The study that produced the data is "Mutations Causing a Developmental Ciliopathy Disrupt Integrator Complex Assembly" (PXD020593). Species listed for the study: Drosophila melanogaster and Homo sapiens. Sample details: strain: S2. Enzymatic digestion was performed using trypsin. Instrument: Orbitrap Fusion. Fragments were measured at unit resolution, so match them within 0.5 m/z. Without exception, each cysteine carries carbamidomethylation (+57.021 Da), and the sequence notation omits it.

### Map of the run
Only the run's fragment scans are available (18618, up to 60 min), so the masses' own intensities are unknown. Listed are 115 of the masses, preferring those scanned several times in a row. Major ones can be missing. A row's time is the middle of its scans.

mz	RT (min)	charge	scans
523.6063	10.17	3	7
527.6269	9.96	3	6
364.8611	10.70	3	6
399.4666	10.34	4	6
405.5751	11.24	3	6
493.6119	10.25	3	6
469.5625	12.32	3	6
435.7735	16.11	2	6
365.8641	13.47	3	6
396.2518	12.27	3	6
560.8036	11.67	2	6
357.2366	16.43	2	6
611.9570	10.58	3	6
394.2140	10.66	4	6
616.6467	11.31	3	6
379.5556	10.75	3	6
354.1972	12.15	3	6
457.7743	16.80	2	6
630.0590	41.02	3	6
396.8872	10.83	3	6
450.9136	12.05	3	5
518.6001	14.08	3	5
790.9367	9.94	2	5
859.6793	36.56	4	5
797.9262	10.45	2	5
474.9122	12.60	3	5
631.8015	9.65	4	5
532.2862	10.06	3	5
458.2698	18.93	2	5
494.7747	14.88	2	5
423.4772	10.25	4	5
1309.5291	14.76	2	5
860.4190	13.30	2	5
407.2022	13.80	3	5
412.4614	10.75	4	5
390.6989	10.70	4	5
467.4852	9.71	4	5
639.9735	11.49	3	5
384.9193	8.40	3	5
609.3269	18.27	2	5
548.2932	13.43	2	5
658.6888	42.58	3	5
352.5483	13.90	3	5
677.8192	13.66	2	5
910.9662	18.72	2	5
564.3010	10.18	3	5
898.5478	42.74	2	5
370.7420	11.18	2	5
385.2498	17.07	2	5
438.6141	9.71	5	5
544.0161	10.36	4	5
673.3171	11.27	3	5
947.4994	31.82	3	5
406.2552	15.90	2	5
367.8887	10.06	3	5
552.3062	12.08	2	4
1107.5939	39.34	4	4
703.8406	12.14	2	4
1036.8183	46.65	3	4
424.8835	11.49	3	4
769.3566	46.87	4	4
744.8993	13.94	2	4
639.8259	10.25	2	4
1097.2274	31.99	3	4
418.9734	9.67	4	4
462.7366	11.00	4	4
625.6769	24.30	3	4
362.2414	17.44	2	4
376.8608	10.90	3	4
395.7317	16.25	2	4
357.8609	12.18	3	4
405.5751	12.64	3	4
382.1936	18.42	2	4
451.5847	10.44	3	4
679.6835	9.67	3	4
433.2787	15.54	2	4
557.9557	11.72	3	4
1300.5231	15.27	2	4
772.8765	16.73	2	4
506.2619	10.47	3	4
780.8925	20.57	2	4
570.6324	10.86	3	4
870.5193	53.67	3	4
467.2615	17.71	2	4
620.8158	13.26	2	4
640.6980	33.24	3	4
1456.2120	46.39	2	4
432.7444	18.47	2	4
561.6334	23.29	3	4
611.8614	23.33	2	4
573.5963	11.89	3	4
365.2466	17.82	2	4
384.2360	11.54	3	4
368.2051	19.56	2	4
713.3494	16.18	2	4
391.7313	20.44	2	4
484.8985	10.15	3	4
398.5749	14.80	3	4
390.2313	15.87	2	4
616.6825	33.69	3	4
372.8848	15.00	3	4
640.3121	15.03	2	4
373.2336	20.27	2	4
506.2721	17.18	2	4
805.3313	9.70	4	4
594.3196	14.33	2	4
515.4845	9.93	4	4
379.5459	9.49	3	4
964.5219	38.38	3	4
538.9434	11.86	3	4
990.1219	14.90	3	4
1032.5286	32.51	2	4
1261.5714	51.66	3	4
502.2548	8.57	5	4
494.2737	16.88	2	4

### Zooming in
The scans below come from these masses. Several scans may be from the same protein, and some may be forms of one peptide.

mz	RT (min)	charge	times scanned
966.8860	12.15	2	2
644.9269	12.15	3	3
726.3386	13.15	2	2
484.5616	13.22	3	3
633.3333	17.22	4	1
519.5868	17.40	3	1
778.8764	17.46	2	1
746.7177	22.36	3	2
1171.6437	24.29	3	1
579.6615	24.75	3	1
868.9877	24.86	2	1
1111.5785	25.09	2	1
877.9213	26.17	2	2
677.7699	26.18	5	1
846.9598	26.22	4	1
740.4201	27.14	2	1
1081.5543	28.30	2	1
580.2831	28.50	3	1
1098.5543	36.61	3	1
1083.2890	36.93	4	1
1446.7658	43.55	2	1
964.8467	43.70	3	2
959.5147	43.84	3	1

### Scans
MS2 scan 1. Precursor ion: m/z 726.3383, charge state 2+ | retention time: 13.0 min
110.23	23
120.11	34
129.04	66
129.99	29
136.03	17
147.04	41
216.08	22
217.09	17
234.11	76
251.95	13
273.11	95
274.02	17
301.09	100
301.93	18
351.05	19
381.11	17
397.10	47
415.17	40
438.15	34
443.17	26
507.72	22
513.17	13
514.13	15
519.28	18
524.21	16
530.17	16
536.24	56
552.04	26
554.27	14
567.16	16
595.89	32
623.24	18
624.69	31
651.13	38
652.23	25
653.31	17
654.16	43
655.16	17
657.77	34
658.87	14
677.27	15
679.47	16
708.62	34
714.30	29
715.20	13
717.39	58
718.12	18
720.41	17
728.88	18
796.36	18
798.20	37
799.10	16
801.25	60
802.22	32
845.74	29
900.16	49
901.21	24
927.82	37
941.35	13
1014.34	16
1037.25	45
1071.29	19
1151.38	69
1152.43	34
Labelled peaks:
ion	m/z
b2+	301.09
a2+	273.11
y2+	234.11
y10+	1151.38
y1-H2O+	129.04
y7+	801.25
precursor-H2O++	717.39
b9++	536.24
y8+	900.16
b3-H2O+	397.10
y9+	1037.25
y6+	654.16
y1+	147.04
b3+	415.17
b5+	651.13
b6+	798.20
y4+	438.15
F immonium	120.11
y11++	657.77
y10+ 13C	1152.43
y7+ 13C	802.22
b4+	552.04
b7++	443.17
y8+ 13C	901.21
y2-H2O+	216.08
b8++	507.72
b9+	1071.29
y9++	519.28
a5+	623.24
y6+ 13C	655.16
Y immonium	136.03
y3+	381.11
b8+	1014.34
y5+	567.16
a4+	524.21
b6+ 13C	799.10
Putative peptide: HYNHVFSEGFSK 0.99
Source protein: Integrator complex subunit 9 (IntS9, Q95TS5)

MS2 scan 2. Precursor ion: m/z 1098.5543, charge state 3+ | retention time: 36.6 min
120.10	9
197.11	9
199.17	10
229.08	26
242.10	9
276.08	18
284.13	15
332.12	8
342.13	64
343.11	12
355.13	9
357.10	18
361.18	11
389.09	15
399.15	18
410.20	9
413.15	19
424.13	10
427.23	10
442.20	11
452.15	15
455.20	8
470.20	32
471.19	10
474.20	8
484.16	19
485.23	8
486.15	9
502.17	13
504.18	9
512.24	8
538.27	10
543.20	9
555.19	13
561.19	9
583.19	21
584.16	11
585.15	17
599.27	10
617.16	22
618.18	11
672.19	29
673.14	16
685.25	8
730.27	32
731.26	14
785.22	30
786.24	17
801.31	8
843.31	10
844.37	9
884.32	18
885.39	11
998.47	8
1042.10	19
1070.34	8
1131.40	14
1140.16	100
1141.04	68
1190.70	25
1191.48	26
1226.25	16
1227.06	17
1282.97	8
Labelled peaks:
ion	m/z
y21++	1140.16
b3+	342.13
b7+	730.27
y7+	785.22
y6+	672.19
b2+	229.08
y22++	1190.70
b6+	583.19
y19++	1042.10
y4+	484.16
y3+	413.15
y2+	276.08
y8+	884.32
y5+	585.15
y7+ 13C	786.24
y6+ 13C	673.14
y23++	1226.25
b7+ 13C	731.26
a6+	555.19
y8+ 13C	885.39
b8+	843.31
b5+	512.24
y24++	1282.97
y9+	1070.34
y4+ 13C	485.23
b4+	455.20
Putative peptide: LDILGAFIATPVSSGYCLGSSNWVLSTAHEK 0.99
Source protein: Integrator complex subunit 9 (IntS9, Q95TS5)

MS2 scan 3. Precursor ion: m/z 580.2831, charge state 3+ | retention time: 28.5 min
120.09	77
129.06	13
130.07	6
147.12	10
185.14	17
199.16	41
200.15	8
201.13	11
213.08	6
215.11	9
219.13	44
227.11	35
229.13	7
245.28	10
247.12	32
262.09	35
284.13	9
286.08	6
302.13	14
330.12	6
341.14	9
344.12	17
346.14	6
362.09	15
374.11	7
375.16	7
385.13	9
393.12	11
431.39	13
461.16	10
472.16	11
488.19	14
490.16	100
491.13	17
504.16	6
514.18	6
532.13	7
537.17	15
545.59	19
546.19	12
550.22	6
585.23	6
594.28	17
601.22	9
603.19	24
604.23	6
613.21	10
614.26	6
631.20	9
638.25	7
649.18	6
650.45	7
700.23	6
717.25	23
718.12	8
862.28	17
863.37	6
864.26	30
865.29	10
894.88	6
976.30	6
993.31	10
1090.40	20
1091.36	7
Labelled peaks:
ion	m/z
y4+	490.16
F immonium	120.09
a2+	219.13
y2+	262.09
b2+	247.12
y7+	864.26
y5+	603.19
y6+	717.25
y9+	1090.40
y9++	545.59
y4+ 13C	491.13
y9-NH3++ or y9-H2O++	537.17
y8-H2O++	488.19
y5++	302.13
y1-H2O+	129.06
y4-H2O+	472.16
y3+	393.12
y1+	147.12
y7+ 13C	865.29
b4+	461.16
y8+	993.31
y6+ 13C	718.12
b7++	374.11
b2-H2O+	229.13
y9+ 13C	1091.36
y8-NH3+	976.30
b3+	346.14
b6+	649.18
y5-H2O+	585.23
y6-NH3+	700.23
y5+ 13C	604.23
Putative peptide: VFVDSTPEFNLPMDK 0.99
Source protein: Integrator complex subunit 9 (IntS9, Q95TS5)

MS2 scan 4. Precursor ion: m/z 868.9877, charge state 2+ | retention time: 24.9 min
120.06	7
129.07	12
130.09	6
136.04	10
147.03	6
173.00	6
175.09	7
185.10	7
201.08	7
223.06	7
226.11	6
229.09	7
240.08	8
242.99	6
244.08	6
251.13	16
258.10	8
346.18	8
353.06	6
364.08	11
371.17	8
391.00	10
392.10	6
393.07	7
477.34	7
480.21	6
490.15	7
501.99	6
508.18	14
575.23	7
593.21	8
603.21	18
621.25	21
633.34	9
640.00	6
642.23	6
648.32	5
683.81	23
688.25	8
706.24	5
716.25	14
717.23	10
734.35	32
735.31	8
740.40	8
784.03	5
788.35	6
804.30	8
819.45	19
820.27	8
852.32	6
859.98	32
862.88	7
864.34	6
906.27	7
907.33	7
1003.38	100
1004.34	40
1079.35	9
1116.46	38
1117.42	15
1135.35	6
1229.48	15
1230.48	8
Labelled peaks:
ion	m/z
y9+	1003.38
y9+ 13C	1004.34
y10+	1116.46
b6+	734.35
precursor-H2O++	859.98
y12++	683.81
b5+	621.25
y7+	819.45
b5-H2O+	603.21
y11+	1229.48
y10+ 13C	1117.42
b4+	508.18
b6-H2O+	716.25
b3+	371.17
y11+ 13C	1230.48
y14++	804.30
b6+ 13C	735.31
b2-H2O+	240.08
y13++	740.40
y7+ 13C	820.27
a5+	593.21
b2+	258.10
y1+	175.09
b4-H2O+	490.15
y3+	393.07
F immonium	120.06
y8+	906.27
a4+	480.21
b3-H2O+	353.06
Putative peptide: EKLHLLPSPLSEAFR 0.99
Source protein: Integrator complex subunit 9 (IntS9, Q95TS5)

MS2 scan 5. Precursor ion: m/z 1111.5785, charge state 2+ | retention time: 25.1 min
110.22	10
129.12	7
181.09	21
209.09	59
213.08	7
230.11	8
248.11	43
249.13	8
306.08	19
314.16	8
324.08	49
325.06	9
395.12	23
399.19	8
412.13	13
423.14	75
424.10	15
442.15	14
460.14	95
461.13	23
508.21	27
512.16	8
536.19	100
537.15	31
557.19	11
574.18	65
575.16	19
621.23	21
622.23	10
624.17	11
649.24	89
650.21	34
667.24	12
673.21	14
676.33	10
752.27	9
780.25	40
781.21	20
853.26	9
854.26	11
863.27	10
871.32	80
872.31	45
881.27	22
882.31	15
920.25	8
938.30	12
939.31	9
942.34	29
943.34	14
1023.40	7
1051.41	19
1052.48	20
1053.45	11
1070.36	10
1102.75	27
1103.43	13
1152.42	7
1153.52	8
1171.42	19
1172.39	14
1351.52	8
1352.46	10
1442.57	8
Labelled peaks:
ion	m/z
b5+	536.19
y4+	460.14
b6+	649.24
y8+	871.32
b4+	423.14
y5+	574.18
b2+	209.09
b3+	324.08
y8+ 13C	872.31
y2+	248.11
b7+	780.25
b6+ 13C	650.21
b5+ 13C	537.15
y9+	942.34
a5+	508.21
precursor-H2O++	1102.75
y4+ 13C	461.13
a4+	395.12
b8+	881.27
a2+	181.09
a6+	621.23
b7+ 13C	781.21
y10-H2O+	1052.48
b3-H2O+	306.08
y11+	1171.42
b10+	1051.41
y5+ 13C	575.16
b8+ 13C	882.31
b4+ 13C	424.10
y4-H2O+	442.15
y11+ 13C	1172.39
y6+	673.21
y9+ 13C	943.34
b9+	938.30
y8-NH3+	854.26
y5-NH3+	557.19
y10+	1070.36
b8-H2O+	863.27
b13++	676.33
y8-H2O+ or a8+	853.26
b9+ 13C	939.31
a7+	752.27
y2-H2O+	230.11
y11-H2O+	1153.52
b13+	1351.52
y14+	1442.57
y1-H2O+	129.12
a10+	1023.40
b11+	1152.42
Putative peptide: HADVLIMTGLTQAPTVNPDTK 0.99
Source protein: Integrator complex subunit 9 (IntS9, Q95TS5)

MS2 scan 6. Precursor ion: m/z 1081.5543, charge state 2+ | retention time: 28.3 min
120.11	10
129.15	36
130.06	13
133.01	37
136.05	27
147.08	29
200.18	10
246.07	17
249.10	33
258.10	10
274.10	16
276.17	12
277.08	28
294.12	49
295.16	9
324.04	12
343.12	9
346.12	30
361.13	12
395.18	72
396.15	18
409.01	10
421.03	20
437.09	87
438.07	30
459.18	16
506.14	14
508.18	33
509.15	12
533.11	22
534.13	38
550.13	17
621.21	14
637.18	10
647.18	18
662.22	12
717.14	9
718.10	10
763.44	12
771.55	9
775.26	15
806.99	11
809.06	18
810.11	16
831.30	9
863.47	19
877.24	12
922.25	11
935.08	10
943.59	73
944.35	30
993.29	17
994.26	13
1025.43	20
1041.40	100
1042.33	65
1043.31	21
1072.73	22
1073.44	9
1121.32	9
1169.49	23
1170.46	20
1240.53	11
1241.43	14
Labelled peaks:
ion	m/z
y8+	1041.40
b3+	437.09
y16++	943.59
y3+	395.18
y8+ 13C	1042.33
y2+	294.12
a2+	249.10
y4+	508.18
b3+ 13C	438.07
y1+	147.08
b2+	277.08
Y immonium	136.05
y9+	1169.49
precursor-H2O++	1072.73
y9+ 13C	1170.46
y15++	863.47
y3+ 13C	396.15
b4+	550.13
b9+	993.29
y5+ or y10++	621.21
b9+ 13C	994.26
y4+ 13C	509.15
y2-H2O+	276.17
y13++	763.44
y10+	1240.53
y14++	806.99
b8+	922.25
F immonium	120.11
b5+	637.18
a3+	409.01
Putative peptide: LYCLSGDLAKPCYIITFK 0.99
Source protein: Integrator complex subunit 9 (IntS9, Q95TS5)

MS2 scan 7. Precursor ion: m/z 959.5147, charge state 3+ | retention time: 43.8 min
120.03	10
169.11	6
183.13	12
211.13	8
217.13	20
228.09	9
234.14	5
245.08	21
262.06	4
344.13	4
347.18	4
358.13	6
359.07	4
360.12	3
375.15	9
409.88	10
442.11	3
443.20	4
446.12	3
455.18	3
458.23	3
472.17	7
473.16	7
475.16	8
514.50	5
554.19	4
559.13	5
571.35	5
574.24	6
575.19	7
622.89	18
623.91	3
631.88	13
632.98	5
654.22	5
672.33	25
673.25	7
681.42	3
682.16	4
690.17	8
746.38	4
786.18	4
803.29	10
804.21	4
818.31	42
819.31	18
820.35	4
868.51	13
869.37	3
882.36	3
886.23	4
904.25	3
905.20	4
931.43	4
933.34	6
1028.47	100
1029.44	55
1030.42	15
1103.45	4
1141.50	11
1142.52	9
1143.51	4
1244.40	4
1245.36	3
Labelled peaks:
ion	m/z
y9+	1028.47
y9+ 13C	1029.44
y7+	818.31
b12-H2O++	672.33
b2+	245.08
a2+	217.13
y7+ 13C	819.31
b15++	868.51
b11++	631.88
y10+	1141.50
F immonium	120.03
y7++	409.88
b7+	803.29
y10+ 13C	1142.52
y4+	475.16
b6+	690.17
b4+	473.16
y5+	574.24
b3+	358.13
y10++	571.35
b7+ 13C	804.21
y8+	931.43
b11-H2O+	1244.40
y3+	347.18
b8-H2O+	886.23
y4-NH3+	458.23
b8+	904.25
b4-H2O+	455.18
Putative peptide: IMLDCGLTEQTVLNFLPLPFVQSLK 0.99
Source protein: Integrator complex subunit 9 (IntS9, Q95TS5)

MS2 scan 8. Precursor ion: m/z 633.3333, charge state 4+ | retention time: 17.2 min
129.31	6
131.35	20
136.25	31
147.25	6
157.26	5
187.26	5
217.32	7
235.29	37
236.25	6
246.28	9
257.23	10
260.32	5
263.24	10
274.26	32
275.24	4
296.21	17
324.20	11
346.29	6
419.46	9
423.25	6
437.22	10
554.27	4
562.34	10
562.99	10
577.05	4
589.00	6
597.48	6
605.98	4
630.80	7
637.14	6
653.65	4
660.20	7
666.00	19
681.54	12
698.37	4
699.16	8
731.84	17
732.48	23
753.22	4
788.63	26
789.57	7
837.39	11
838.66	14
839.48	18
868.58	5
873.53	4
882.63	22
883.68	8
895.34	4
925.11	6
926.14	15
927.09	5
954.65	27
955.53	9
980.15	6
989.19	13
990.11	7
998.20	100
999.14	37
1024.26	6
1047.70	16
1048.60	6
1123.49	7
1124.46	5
Labelled peaks:
ion	m/z
y19++	998.20
b2+	274.26
Y immonium	136.25
y18++	954.65
y14++	788.63
y16++	882.63
y19+++	666.00
y13++	731.84
y20++	1047.70
y17++	926.14
y19-H2O++	989.19
y12++	681.54
y10++	562.34
b3+	437.22
y10+	1123.49
y1+	147.25
y10+ 13C	1124.46
y2+	260.32
Putative peptide: ICYVSGSSTLTTHPRPINQSALK 0.99
Source protein: Integrator complex subunit 9 (IntS9, Q95TS5)

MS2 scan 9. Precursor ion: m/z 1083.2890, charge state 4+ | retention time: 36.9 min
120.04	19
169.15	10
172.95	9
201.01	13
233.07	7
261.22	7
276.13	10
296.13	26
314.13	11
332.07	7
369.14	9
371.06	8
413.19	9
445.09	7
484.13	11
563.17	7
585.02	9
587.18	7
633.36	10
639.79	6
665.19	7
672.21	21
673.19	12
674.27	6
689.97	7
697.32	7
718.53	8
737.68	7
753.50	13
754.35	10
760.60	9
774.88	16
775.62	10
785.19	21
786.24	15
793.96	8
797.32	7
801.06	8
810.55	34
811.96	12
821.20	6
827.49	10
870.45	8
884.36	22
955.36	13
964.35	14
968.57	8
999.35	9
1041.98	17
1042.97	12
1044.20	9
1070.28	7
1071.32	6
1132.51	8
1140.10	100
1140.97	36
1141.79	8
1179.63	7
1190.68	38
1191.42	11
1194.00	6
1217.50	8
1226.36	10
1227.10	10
Relative to scan 2, the neutral mass is about 1036.49 Da heavier. The peaks in common include that scan's y4+, y6+, y7+, y8+, y19++, y21++, y22++ and y23++.
Labelled peaks:
ion	m/z
y21++	1140.10
y22++	1190.68
b15++	810.55
b3-H2O+	296.13
y8+	884.36
y6+	672.21
y7+	785.19
F immonium	120.04
y19++	1041.98
b14++	774.88
b2+	201.01
y6+ 13C	673.19
y4+	484.13
b3+	314.13
b11++	633.36
y23++	1226.36
y2+	276.13
a2+	172.95
y3+	413.19
y21+++	760.60
b10-H2O+	1132.51
y22+++	793.96
b12++	689.97
b4+	445.09
b6+	665.19
Putative peptide: VTIMGYDEKLDILGAFIATPVSSGYCLGSSNWVLSTAHEK 0.99
Source protein: Integrator complex subunit 9 (IntS9, Q95TS5)

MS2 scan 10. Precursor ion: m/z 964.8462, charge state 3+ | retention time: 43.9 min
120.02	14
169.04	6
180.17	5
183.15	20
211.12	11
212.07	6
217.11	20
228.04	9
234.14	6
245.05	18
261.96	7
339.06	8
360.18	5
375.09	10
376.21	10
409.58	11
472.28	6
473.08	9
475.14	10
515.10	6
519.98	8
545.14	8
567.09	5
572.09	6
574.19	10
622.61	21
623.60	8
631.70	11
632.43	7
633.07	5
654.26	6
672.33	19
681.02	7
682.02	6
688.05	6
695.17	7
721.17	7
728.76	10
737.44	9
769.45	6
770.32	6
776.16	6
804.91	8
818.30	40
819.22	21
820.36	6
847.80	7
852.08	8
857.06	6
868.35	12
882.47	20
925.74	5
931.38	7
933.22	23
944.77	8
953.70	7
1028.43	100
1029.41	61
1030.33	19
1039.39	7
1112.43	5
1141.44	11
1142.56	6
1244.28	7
Compared with scan 7, the neutral mass is about 15.99 Da heavier. Shared peaks include scan 7's y4+, y5+, y7+, y7++, y8+, y9+ and y10+.
Labelled peaks:
ion	m/z
y9+	1028.43
y9+ 13C	1029.41
y7+	818.30
b16++	933.22
b4++	245.05
F immonium	120.02
y7++	409.58
y10+	1141.44
y5+	574.19
y4+	475.14
y8+	931.38
y6+	721.17
y10+ 13C	1142.56
b6-H2O+	688.05
Putative peptide: IM[Oxidation]LDCGLTEQTVLNFLPLPFVQSLK 0.90
Source protein: Integrator complex subunit 9 (IntS9, Q95TS5)

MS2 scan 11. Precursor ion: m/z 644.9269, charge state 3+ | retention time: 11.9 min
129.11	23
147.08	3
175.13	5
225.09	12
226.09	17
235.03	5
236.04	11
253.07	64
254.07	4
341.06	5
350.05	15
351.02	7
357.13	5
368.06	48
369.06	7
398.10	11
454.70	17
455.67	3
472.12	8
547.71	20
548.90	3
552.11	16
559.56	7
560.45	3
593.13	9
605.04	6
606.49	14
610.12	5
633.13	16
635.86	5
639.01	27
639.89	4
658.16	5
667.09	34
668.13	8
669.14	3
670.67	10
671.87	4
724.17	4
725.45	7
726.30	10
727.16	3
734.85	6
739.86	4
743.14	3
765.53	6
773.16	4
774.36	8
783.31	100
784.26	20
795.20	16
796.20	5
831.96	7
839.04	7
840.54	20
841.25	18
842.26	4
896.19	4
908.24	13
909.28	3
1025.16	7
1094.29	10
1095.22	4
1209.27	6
Labelled peaks:
ion	m/z
y13++	783.31
b2+	253.07
b3+	368.06
y5+	667.09
precursor-H2O+++	639.01
y14++	840.54
y9++	547.71
y7++	454.70
y6+	795.20
y4+	552.11
b3-H2O+	350.05
y15+++	606.49
y7+	908.24
a2+	225.09
y11++	670.67
y9+	1094.29
b5+	593.13
y13-H2O++	774.36
y5+ 13C	668.13
b9+	1025.16
b3+ 13C	369.06
y10+	1209.27
y12++	734.85
y6+ 13C	796.20
b2-H2O+	235.03
y1+	175.13
b6+	724.17
b8+	896.19
y9+ 13C	1095.22
Putative peptide: DHDPQMDGELKDCCGR 0.99
Source protein: Integrator complex subunit 9 (IntS9, Q95TS5)

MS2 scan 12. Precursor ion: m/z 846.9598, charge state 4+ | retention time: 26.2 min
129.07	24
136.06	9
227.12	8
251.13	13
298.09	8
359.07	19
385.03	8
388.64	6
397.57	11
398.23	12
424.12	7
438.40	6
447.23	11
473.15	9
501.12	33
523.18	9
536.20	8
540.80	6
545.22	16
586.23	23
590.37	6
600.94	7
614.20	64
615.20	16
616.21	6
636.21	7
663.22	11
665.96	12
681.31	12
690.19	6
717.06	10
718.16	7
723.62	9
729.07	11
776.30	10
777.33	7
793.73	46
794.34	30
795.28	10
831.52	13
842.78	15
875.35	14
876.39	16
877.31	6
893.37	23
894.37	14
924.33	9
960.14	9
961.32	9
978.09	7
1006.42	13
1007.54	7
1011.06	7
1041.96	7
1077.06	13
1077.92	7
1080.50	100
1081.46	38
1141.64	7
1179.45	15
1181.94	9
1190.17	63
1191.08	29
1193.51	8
Labelled peaks:
ion	m/z
b29+++	1080.50
y21++	1190.17
y21+++	793.73
b7+	794.34
y1-H2O+	129.07
b8+	893.37
y3+	359.07
y7+	876.39
b8+ 13C	894.37
b8-H2O+	875.35
b9+	1006.42
y19++	1077.06
b6+	681.31
b8++	447.23
b6-H2O+	663.22
y6+ or b20+++	729.07
b7++	397.57
b7+ 13C	795.28
b7-H2O+	776.30
Y immonium	136.06
y17++	960.14
b9+ 13C	1007.54
y11++	636.21
y7+ 13C	877.31
Putative peptide: ELKPNVLVIPEAYTKPHPSAPNLFIEQPDK 0.99
Source protein: Integrator complex subunit 9 (IntS9, Q95TS5)

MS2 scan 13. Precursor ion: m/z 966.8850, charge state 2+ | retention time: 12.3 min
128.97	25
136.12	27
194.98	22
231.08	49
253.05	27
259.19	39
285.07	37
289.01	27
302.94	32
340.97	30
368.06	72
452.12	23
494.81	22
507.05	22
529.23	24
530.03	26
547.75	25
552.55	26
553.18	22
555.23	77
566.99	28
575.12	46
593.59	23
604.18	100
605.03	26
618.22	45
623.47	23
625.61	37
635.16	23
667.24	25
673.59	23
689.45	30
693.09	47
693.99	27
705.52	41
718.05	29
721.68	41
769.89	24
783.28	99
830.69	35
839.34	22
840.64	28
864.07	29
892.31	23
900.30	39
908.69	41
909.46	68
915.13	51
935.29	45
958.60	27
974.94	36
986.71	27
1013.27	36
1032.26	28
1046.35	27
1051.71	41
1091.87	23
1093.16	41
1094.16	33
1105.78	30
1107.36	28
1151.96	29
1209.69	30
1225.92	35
Same neutral mass as scan 11, in a different charge state and at about the same time. The peaks in common include scan 11's b2+, b3+, y5+, y9++, y10+ and y13++.
Labelled peaks:
ion	m/z
y13++	783.28
b3+	368.06
y15++	909.46
b5-H2O+	575.12
y10+	1209.69
b2+	253.05
y9++	547.75
y5+	667.24
b7+	839.34
Putative peptide: DHDPQMDGELKDCCGR 0.99
Source protein: Integrator complex subunit 9 (IntS9, Q95TS5)

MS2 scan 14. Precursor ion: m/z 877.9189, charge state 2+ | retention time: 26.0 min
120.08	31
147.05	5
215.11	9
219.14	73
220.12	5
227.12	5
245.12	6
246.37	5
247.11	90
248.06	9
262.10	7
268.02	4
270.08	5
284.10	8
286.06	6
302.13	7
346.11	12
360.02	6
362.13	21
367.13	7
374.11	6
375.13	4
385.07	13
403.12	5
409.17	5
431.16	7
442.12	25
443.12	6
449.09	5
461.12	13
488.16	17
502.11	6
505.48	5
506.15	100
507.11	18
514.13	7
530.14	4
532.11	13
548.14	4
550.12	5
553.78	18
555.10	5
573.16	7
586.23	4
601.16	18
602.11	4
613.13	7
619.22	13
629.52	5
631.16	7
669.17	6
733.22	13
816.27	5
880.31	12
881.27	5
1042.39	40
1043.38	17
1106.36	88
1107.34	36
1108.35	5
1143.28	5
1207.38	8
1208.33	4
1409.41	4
Against scan 3, this peptide measures about 16.00 Da heavier. Recurring here: that scan's b2+, b3+, b4+, y1+ and y2+. Shifted by that mass: scan 3's y3+ to 409.17, y4+ to 506.15, y5+ to 619.22, y6+ to 733.22, y7+ to 880.31.
Labelled peaks:
ion	m/z
y4+	506.15
b2+	247.11
y9+	1106.36
a2+	219.14
y9+ 13C	1107.34
F immonium	120.08
y4+ 13C	507.11
y9++	553.78
y5-H2O+	601.16
y4-H2O+	488.16
b4+	461.12
y5+	619.22
y6+	733.22
b3+	346.11
y7+	880.31
y10+	1207.38
b6-H2O+	631.16
y2+	262.10
y7+ 13C	881.27
y3+	409.17
y1+	147.05
b5+	548.14
y10+ 13C	1208.33
y12+	1409.41
b5-H2O+	530.14
Putative peptide: VFVDSTPEFNLPM[Oxidation]DK 0.99
Source protein: Integrator complex subunit 9 (IntS9, Q95TS5)

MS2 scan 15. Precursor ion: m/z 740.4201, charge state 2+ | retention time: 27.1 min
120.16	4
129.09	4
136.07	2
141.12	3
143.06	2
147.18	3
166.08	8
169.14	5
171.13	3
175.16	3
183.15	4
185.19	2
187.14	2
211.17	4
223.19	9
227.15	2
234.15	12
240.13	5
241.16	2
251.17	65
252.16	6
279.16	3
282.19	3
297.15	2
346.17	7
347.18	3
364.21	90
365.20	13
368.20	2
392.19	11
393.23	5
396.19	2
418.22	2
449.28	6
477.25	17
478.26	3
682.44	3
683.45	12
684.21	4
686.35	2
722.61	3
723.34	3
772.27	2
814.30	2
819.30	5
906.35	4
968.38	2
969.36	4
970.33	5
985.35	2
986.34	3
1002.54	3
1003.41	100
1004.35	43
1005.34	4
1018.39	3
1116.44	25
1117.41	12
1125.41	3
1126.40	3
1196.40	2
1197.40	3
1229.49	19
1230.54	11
Compared with scan 4, this peptide measures about 257.14 Da lighter. Recurring here: scan 4's y1+, y7+, y8+, y9+, y10+ and y11+. Shifted by that mass: scan 4's b4+ to 251.17 (b2+ here), b5+ to 364.21 (b3+ here), b6+ to 477.25 (b4+ here).
Labelled peaks:
ion	m/z
y9+	1003.41
b3+	364.21
b2+	251.17
y9+ 13C	1004.35
y10+	1116.44
y11+	1229.49
b4+	477.25
b3+ 13C	365.20
y10+ 13C	1117.41
y11+ 13C	1230.54
a2+	223.19
b3-H2O+	346.17
a4+	449.28
y7+	819.30
F immonium	120.16
y8+	906.35
y1+	175.16
b4+ 13C	478.26
y9-NH3+	986.34
y9-H2O+	985.35
Putative peptide: LHLLPSPLSEAFR 0.99
Source protein: Integrator complex subunit 9 (IntS9, Q95TS5)

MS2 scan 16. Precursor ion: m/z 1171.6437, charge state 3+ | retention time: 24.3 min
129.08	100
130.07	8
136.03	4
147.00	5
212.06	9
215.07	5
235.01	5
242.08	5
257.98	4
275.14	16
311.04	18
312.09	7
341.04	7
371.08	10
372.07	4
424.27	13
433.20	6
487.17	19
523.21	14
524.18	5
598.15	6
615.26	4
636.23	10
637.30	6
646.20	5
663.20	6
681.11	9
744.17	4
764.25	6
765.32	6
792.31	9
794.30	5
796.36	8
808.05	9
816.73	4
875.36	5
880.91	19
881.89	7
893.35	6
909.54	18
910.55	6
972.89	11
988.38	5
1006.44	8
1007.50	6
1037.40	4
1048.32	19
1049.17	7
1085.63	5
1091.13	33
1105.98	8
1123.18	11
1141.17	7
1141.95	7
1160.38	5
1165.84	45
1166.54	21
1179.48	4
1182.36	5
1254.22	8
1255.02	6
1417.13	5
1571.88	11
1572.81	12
Against scan 12, the neutral mass is about 128.10 Da heavier. Recurring here: scan 12's b6+, b7+, b8+ and b9+. Shifted by that mass, divided by the ion's charge: scan 12's y3+ to 487.17 (y4+ here), y19++ to 1141.17 (y20++ here), y21++ to 1254.22 (y22++ here).
Labelled peaks:
ion	m/z
y1-H2O+	129.08
precursor-H2O+++	1165.84
y29+++	1091.13
y28+++ or b19-H2O++	1048.32
y4+	487.17
y16++	909.54
y2+	275.14
y28++	1571.88
b3+	371.08
b6+	681.11
y14++	792.31
b9+	1006.44
y19++	1105.98
y22++	1254.22
y20++	1141.17
b6++	341.04
b6-H2O+	663.20
b8+	893.35
y5-NH3+	598.15
b9+ 13C	1007.50
b7+	794.30
b10-H2O+	1085.63
a2+	215.07
y1+	147.00
b8-H2O+	875.36
y6+	744.17
y5+	615.26
Y immonium	136.03
y2-NH3+	257.98
Putative peptide: ELKPNVLVIPEAYTKPHPSAPNLFIEQPDKK 0.99
Source protein: Integrator complex subunit 9 (IntS9, Q95TS5)

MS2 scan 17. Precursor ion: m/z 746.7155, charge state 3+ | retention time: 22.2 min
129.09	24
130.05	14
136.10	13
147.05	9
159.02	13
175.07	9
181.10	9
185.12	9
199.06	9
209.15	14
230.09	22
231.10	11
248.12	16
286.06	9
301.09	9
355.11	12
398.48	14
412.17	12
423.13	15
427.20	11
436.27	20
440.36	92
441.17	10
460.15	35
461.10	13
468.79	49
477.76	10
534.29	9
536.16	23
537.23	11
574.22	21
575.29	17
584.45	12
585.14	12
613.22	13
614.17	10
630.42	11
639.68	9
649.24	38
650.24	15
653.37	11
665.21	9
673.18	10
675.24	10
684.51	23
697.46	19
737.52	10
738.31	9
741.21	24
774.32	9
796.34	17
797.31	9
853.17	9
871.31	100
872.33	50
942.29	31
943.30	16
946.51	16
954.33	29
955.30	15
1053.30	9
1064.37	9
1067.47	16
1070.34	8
Against scan 5, the neutral mass is about 15.98 Da heavier. Recurring here: scan 5's b5+, b6+, y2+, y4+, y5+, y6+, y8+ and y9+. Shifted by that mass, divided by the ion's charge: scan 5's b7+ to 796.34, b9+ to 954.33, b10+ to 1067.47, b13++ to 684.51.
Labelled peaks:
ion	m/z
y8+	871.31
y8+ 13C	872.33
b6+	649.24
y4+	460.15
y9+	942.29
b9+	954.33
b5+	536.16
b13++	684.51
y2-H2O+	230.09
y5+	574.22
y8++	436.27
b7+	796.34
y9+ 13C	943.30
b10+	1067.47
y2+	248.12
b6+ 13C	650.24
b4+	423.13
b9+ 13C	955.30
b2+	209.15
y4+ 13C	461.10
b13-H2O++	675.24
b9++	477.76
y6+	673.18
a2+	181.10
y1+	147.05
b10++	534.29
y7+	774.32
b7+ 13C	797.31
Putative peptide: HADVLIM[Oxidation]TGLTQAPTVNPDTK 0.90
Source protein: Integrator complex subunit 9 (IntS9, Q95TS5)

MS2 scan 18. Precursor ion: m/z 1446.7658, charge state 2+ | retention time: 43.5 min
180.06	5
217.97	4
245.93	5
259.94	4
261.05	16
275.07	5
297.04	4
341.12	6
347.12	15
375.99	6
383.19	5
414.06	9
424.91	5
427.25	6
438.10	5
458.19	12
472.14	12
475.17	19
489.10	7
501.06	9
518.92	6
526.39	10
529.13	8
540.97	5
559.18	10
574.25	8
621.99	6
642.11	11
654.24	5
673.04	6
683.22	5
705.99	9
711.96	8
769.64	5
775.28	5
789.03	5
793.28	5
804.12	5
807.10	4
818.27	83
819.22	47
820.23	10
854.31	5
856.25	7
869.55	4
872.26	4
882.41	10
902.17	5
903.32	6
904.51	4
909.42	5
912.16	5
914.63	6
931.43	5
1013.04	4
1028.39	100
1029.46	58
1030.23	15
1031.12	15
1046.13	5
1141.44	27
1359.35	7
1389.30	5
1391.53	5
Same neutral mass as scan 10, at another charge and at about the same time. Recurring here: scan 10's y4+, y5+, y7+, y8+, y9+ and y10+.
Labelled peaks:
ion	m/z
y9+	1028.39
y7+	818.27
y9+ 13C	1029.46
y10+	1141.44
y4+	475.17
b2+	261.05
y3+	347.12
y4-NH3+	458.19
b6+	705.99
y5+	574.25
b4+	489.10
y8+	931.43
y2+	259.94
Putative peptide: IM[Oxidation]LDCGLTEQTVLNFLPLPFVQSLK 0.99
Source protein: Integrator complex subunit 9 (IntS9, Q95TS5)

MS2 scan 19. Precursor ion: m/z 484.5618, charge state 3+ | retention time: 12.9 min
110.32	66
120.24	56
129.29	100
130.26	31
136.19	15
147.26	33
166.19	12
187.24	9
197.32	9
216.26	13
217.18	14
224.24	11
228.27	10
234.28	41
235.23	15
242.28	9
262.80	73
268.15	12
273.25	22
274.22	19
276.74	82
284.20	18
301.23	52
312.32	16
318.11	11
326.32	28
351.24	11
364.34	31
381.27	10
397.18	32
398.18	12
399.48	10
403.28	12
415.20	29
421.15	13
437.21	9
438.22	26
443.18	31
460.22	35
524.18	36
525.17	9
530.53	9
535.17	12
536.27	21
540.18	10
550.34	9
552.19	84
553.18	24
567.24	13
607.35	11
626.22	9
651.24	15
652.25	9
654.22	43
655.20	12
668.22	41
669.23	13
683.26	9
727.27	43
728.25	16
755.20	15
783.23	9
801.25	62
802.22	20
Same neutral mass as scan 1, in a different charge state and at about the same time. Recurring here: scan 1's b9++, y1+, y2+, y3+, y4+, y5+, y6+ and y7+.
Labelled peaks:
ion	m/z
b4+	552.19
b4++	276.74
H immonium	110.32
y7+	801.25
F immonium	120.24
b2+	301.23
y6+	654.22
y2+	234.28
y1+	147.26
b3-H2O+	397.18
b7++	443.18
b3+	415.20
b5++	326.32
y4+	438.22
b4+ 13C	553.18
b9++	536.27
y7+ 13C	802.22
Y immonium	136.19
b5+	651.24
y5+	567.24
b3-H2O+ 13C	398.18
b4-NH3+	535.17
y6+ 13C	655.20
y3+	381.27
Putative peptide: HYNHVFSEGFSK 0.99
Source protein: Integrator complex subunit 9 (IntS9, Q95TS5)

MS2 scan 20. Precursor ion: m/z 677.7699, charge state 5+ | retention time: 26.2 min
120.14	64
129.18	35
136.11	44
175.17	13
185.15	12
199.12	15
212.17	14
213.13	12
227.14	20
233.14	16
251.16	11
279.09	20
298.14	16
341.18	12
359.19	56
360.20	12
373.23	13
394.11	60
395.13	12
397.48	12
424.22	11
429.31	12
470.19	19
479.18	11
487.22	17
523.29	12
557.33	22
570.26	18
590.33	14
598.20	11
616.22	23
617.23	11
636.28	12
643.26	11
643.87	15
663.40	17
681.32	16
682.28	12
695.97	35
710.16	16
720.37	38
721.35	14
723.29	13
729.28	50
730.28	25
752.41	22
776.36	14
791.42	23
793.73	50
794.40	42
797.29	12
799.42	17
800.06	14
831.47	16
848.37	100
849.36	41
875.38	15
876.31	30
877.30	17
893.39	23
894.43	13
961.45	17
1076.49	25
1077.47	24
The same neutral mass as scan 12, in a different charge state and at about the same time. Shared peaks include that scan's b6+, b7+, b8+, y3+, y7+, y11++ and y21+++.
Labelled peaks:
ion	m/z
b15++	848.37
F immonium	120.14
y3+	359.19
y21+++	793.73
y6+	729.28
Y immonium	136.11
b7+	794.40
y7+	876.31
y6+ 13C	730.28
b8+	893.39
y5+	616.22
y4-NH3+	470.19
y4+	487.22
y7+ 13C	877.30
b6+	681.32
b7-H2O+	776.36
b8+ 13C	894.43
y3+ 13C	360.20
b6++ or y3-H2O+	341.18
y11++	636.28
y5+ 13C	617.23
y5-H2O+	598.20
Putative peptide: ELKPNVLVIPEAYTKPHPSAPNLFIEQPDK 0.99
Source protein: Integrator complex subunit 9 (IntS9, Q95TS5)

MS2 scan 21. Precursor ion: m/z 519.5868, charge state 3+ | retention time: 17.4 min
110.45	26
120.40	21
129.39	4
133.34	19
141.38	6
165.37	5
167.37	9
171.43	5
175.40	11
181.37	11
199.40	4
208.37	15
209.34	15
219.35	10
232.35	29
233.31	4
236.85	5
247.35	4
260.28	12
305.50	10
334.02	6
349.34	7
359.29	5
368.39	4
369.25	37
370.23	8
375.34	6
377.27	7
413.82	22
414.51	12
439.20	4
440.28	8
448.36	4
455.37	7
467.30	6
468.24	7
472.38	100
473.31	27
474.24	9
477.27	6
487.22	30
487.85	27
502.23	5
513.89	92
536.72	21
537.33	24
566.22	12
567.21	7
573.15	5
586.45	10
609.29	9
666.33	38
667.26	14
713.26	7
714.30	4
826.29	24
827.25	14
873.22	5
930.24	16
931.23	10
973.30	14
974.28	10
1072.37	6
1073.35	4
Labelled peaks:
ion	m/z
y4+	472.38
precursor-H2O+++	513.89
y6+ or y11++	666.33
y8++	487.22
y4+ 13C	473.31
y7+	826.29
y7++	413.82
y9++	536.72
y8+	973.30
y7+ 13C	827.25
b5-H2O+	566.22
y8+ 13C	974.28
y10++	586.45
y5+	609.29
b4-NH3+	468.24
b6-H2O+	713.26
y9+	1072.37
b4-H2O+	467.30
y3+	375.34
y4++	236.85
y9+ 13C	1073.35
b6-H2O+ 13C	714.30
Putative peptide: QPCVVFCGHPSLR 0.99
Source protein: Integrator complex subunit 9 (IntS9, Q95TS5)

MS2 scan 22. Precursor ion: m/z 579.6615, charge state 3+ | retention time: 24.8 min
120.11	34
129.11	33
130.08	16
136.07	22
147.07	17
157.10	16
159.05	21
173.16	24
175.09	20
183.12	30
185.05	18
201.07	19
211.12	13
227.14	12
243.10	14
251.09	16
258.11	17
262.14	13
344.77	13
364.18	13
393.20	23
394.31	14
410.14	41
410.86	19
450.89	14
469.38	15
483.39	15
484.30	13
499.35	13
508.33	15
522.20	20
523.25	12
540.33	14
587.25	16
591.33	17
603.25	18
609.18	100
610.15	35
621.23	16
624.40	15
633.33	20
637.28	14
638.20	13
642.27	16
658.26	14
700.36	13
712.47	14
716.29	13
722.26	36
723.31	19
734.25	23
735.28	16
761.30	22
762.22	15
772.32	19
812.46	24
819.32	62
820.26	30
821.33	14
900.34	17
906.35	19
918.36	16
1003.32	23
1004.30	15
Same neutral mass as scan 4, in a different charge state and at about the same time. Shared peaks include that scan's b2+, b5+, b6+, y1+, y3+, y7+, y8+ and y9+.
Labelled peaks:
ion	m/z
y5+	609.18
y7+	819.32
y7++	410.14
y6+	722.26
y5+ 13C	610.15
F immonium	120.11
y7+ 13C	820.26
y3+	393.20
b6+	734.25
y9+	1003.32
y4+	522.20
y1+	175.09
y8+	906.35
y6+ 13C	723.31
b5-H2O+	603.25
b2+	258.11
b5+	621.23
b8+	918.36
b9++ or b4+	508.33
y9+ 13C	1004.30
b9-H2O++	499.35
b6-H2O+	716.29
Putative peptide: EKLHLLPSPLSEAFR 0.99
Source protein: Integrator complex subunit 9 (IntS9, Q95TS5)

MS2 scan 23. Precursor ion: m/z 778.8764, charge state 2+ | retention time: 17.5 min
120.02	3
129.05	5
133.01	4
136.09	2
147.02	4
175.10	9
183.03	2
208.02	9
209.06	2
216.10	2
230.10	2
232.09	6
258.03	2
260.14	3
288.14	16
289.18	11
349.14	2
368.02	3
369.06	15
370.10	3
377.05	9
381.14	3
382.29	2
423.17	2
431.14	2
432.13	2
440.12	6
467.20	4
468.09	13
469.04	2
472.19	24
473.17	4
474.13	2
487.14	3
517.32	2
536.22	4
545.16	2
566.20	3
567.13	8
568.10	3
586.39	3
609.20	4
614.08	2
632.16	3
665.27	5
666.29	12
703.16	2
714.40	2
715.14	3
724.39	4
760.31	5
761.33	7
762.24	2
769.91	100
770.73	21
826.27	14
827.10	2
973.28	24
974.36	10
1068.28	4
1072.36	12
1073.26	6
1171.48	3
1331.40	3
Same neutral mass as scan 21, in a different charge state and at about the same time. The peaks in common include scan 21's y4+, y5+, y7+, y8+, y8++, y9+ and y10++.
Labelled peaks:
ion	m/z
precursor-H2O++	769.91
y8+	973.28
y4+	472.19
y2+	288.14
b3-NH3+	369.06
y7+	826.27
b4-NH3+	468.09
y6+	666.29
y9+	1072.36
y8+ 13C	974.36
y1+	175.10
b2-H2O+	208.02
b5-NH3+	567.13
y9+ 13C	1073.26
b9-NH3+	1068.28
y4+ 13C	473.17
b4-H2O+	467.20
y5+	609.20
y10+	1171.48
y8++	487.14
y10++	586.39
b5-H2O+	566.20
F immonium	120.02
b3-NH3+ 13C	370.10
b3-H2O+	368.02
b5-NH3+ 13C	568.10
b4-NH3+ 13C	469.04
y7+ 13C	827.10
Putative peptide: QPCVVFCGHPSLR 0.99
Source protein: Integrator complex subunit 9 (IntS9, Q95TS5)

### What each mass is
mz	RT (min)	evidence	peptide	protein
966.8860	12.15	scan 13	DHDPQMDGELKDCCGR	IntS9
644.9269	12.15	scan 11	DHDPQMDGELKDCCGR	IntS9
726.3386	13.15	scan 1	HYNHVFSEGFSK	IntS9
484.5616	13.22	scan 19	HYNHVFSEGFSK	IntS9
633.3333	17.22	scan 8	ICYVSGSSTLTTHPRPINQSALK	IntS9
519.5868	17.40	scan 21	QPCVVFCGHPSLR	IntS9
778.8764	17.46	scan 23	QPCVVFCGHPSLR	IntS9
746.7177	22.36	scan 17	HADVLIM[Oxidation]TGLTQAPTVNPDTK	IntS9
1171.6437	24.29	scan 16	ELKPNVLVIPEAYTKPHPSAPNLFIEQPDKK	IntS9
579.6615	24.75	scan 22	EKLHLLPSPLSEAFR	IntS9
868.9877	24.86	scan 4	EKLHLLPSPLSEAFR	IntS9
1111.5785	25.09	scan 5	HADVLIMTGLTQAPTVNPDTK	IntS9
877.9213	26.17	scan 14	VFVDSTPEFNLPM[Oxidation]DK	IntS9
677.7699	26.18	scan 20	ELKPNVLVIPEAYTKPHPSAPNLFIEQPDK	IntS9
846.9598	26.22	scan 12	ELKPNVLVIPEAYTKPHPSAPNLFIEQPDK	IntS9
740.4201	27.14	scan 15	LHLLPSPLSEAFR	IntS9
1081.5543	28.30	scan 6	LYCLSGDLAKPCYIITFK	IntS9
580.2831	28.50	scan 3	VFVDSTPEFNLPMDK	IntS9
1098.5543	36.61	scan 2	LDILGAFIATPVSSGYCLGSSNWVLSTAHEK	IntS9
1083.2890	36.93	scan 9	VTIMGYDEKLDILGAFIATPVSSGYCLGSSNWVLSTAHEK	IntS9
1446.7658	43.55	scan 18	IM[Oxidation]LDCGLTEQTVLNFLPLPFVQSLK	IntS9
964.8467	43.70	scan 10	IM[Oxidation]LDCGLTEQTVLNFLPLPFVQSLK	IntS9
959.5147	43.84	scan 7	IMLDCGLTEQTVLNFLPLPFVQSLK	IntS9

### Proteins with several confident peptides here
- Scans 1, 2, 3, 4, 5, 6, 7, 8, 9, 10, 11, 12, 13, 14, 15, 16, 17, 18, 19, 20, 21, 22 and 23: 14 peptides of Integrator complex subunit 9 (IntS9, Q95TS5). These scans cover residues 3-20, 24-48, 60-90, 159-173, 193-276, 374-385, 389-401 and 463-493 of its 654 residues.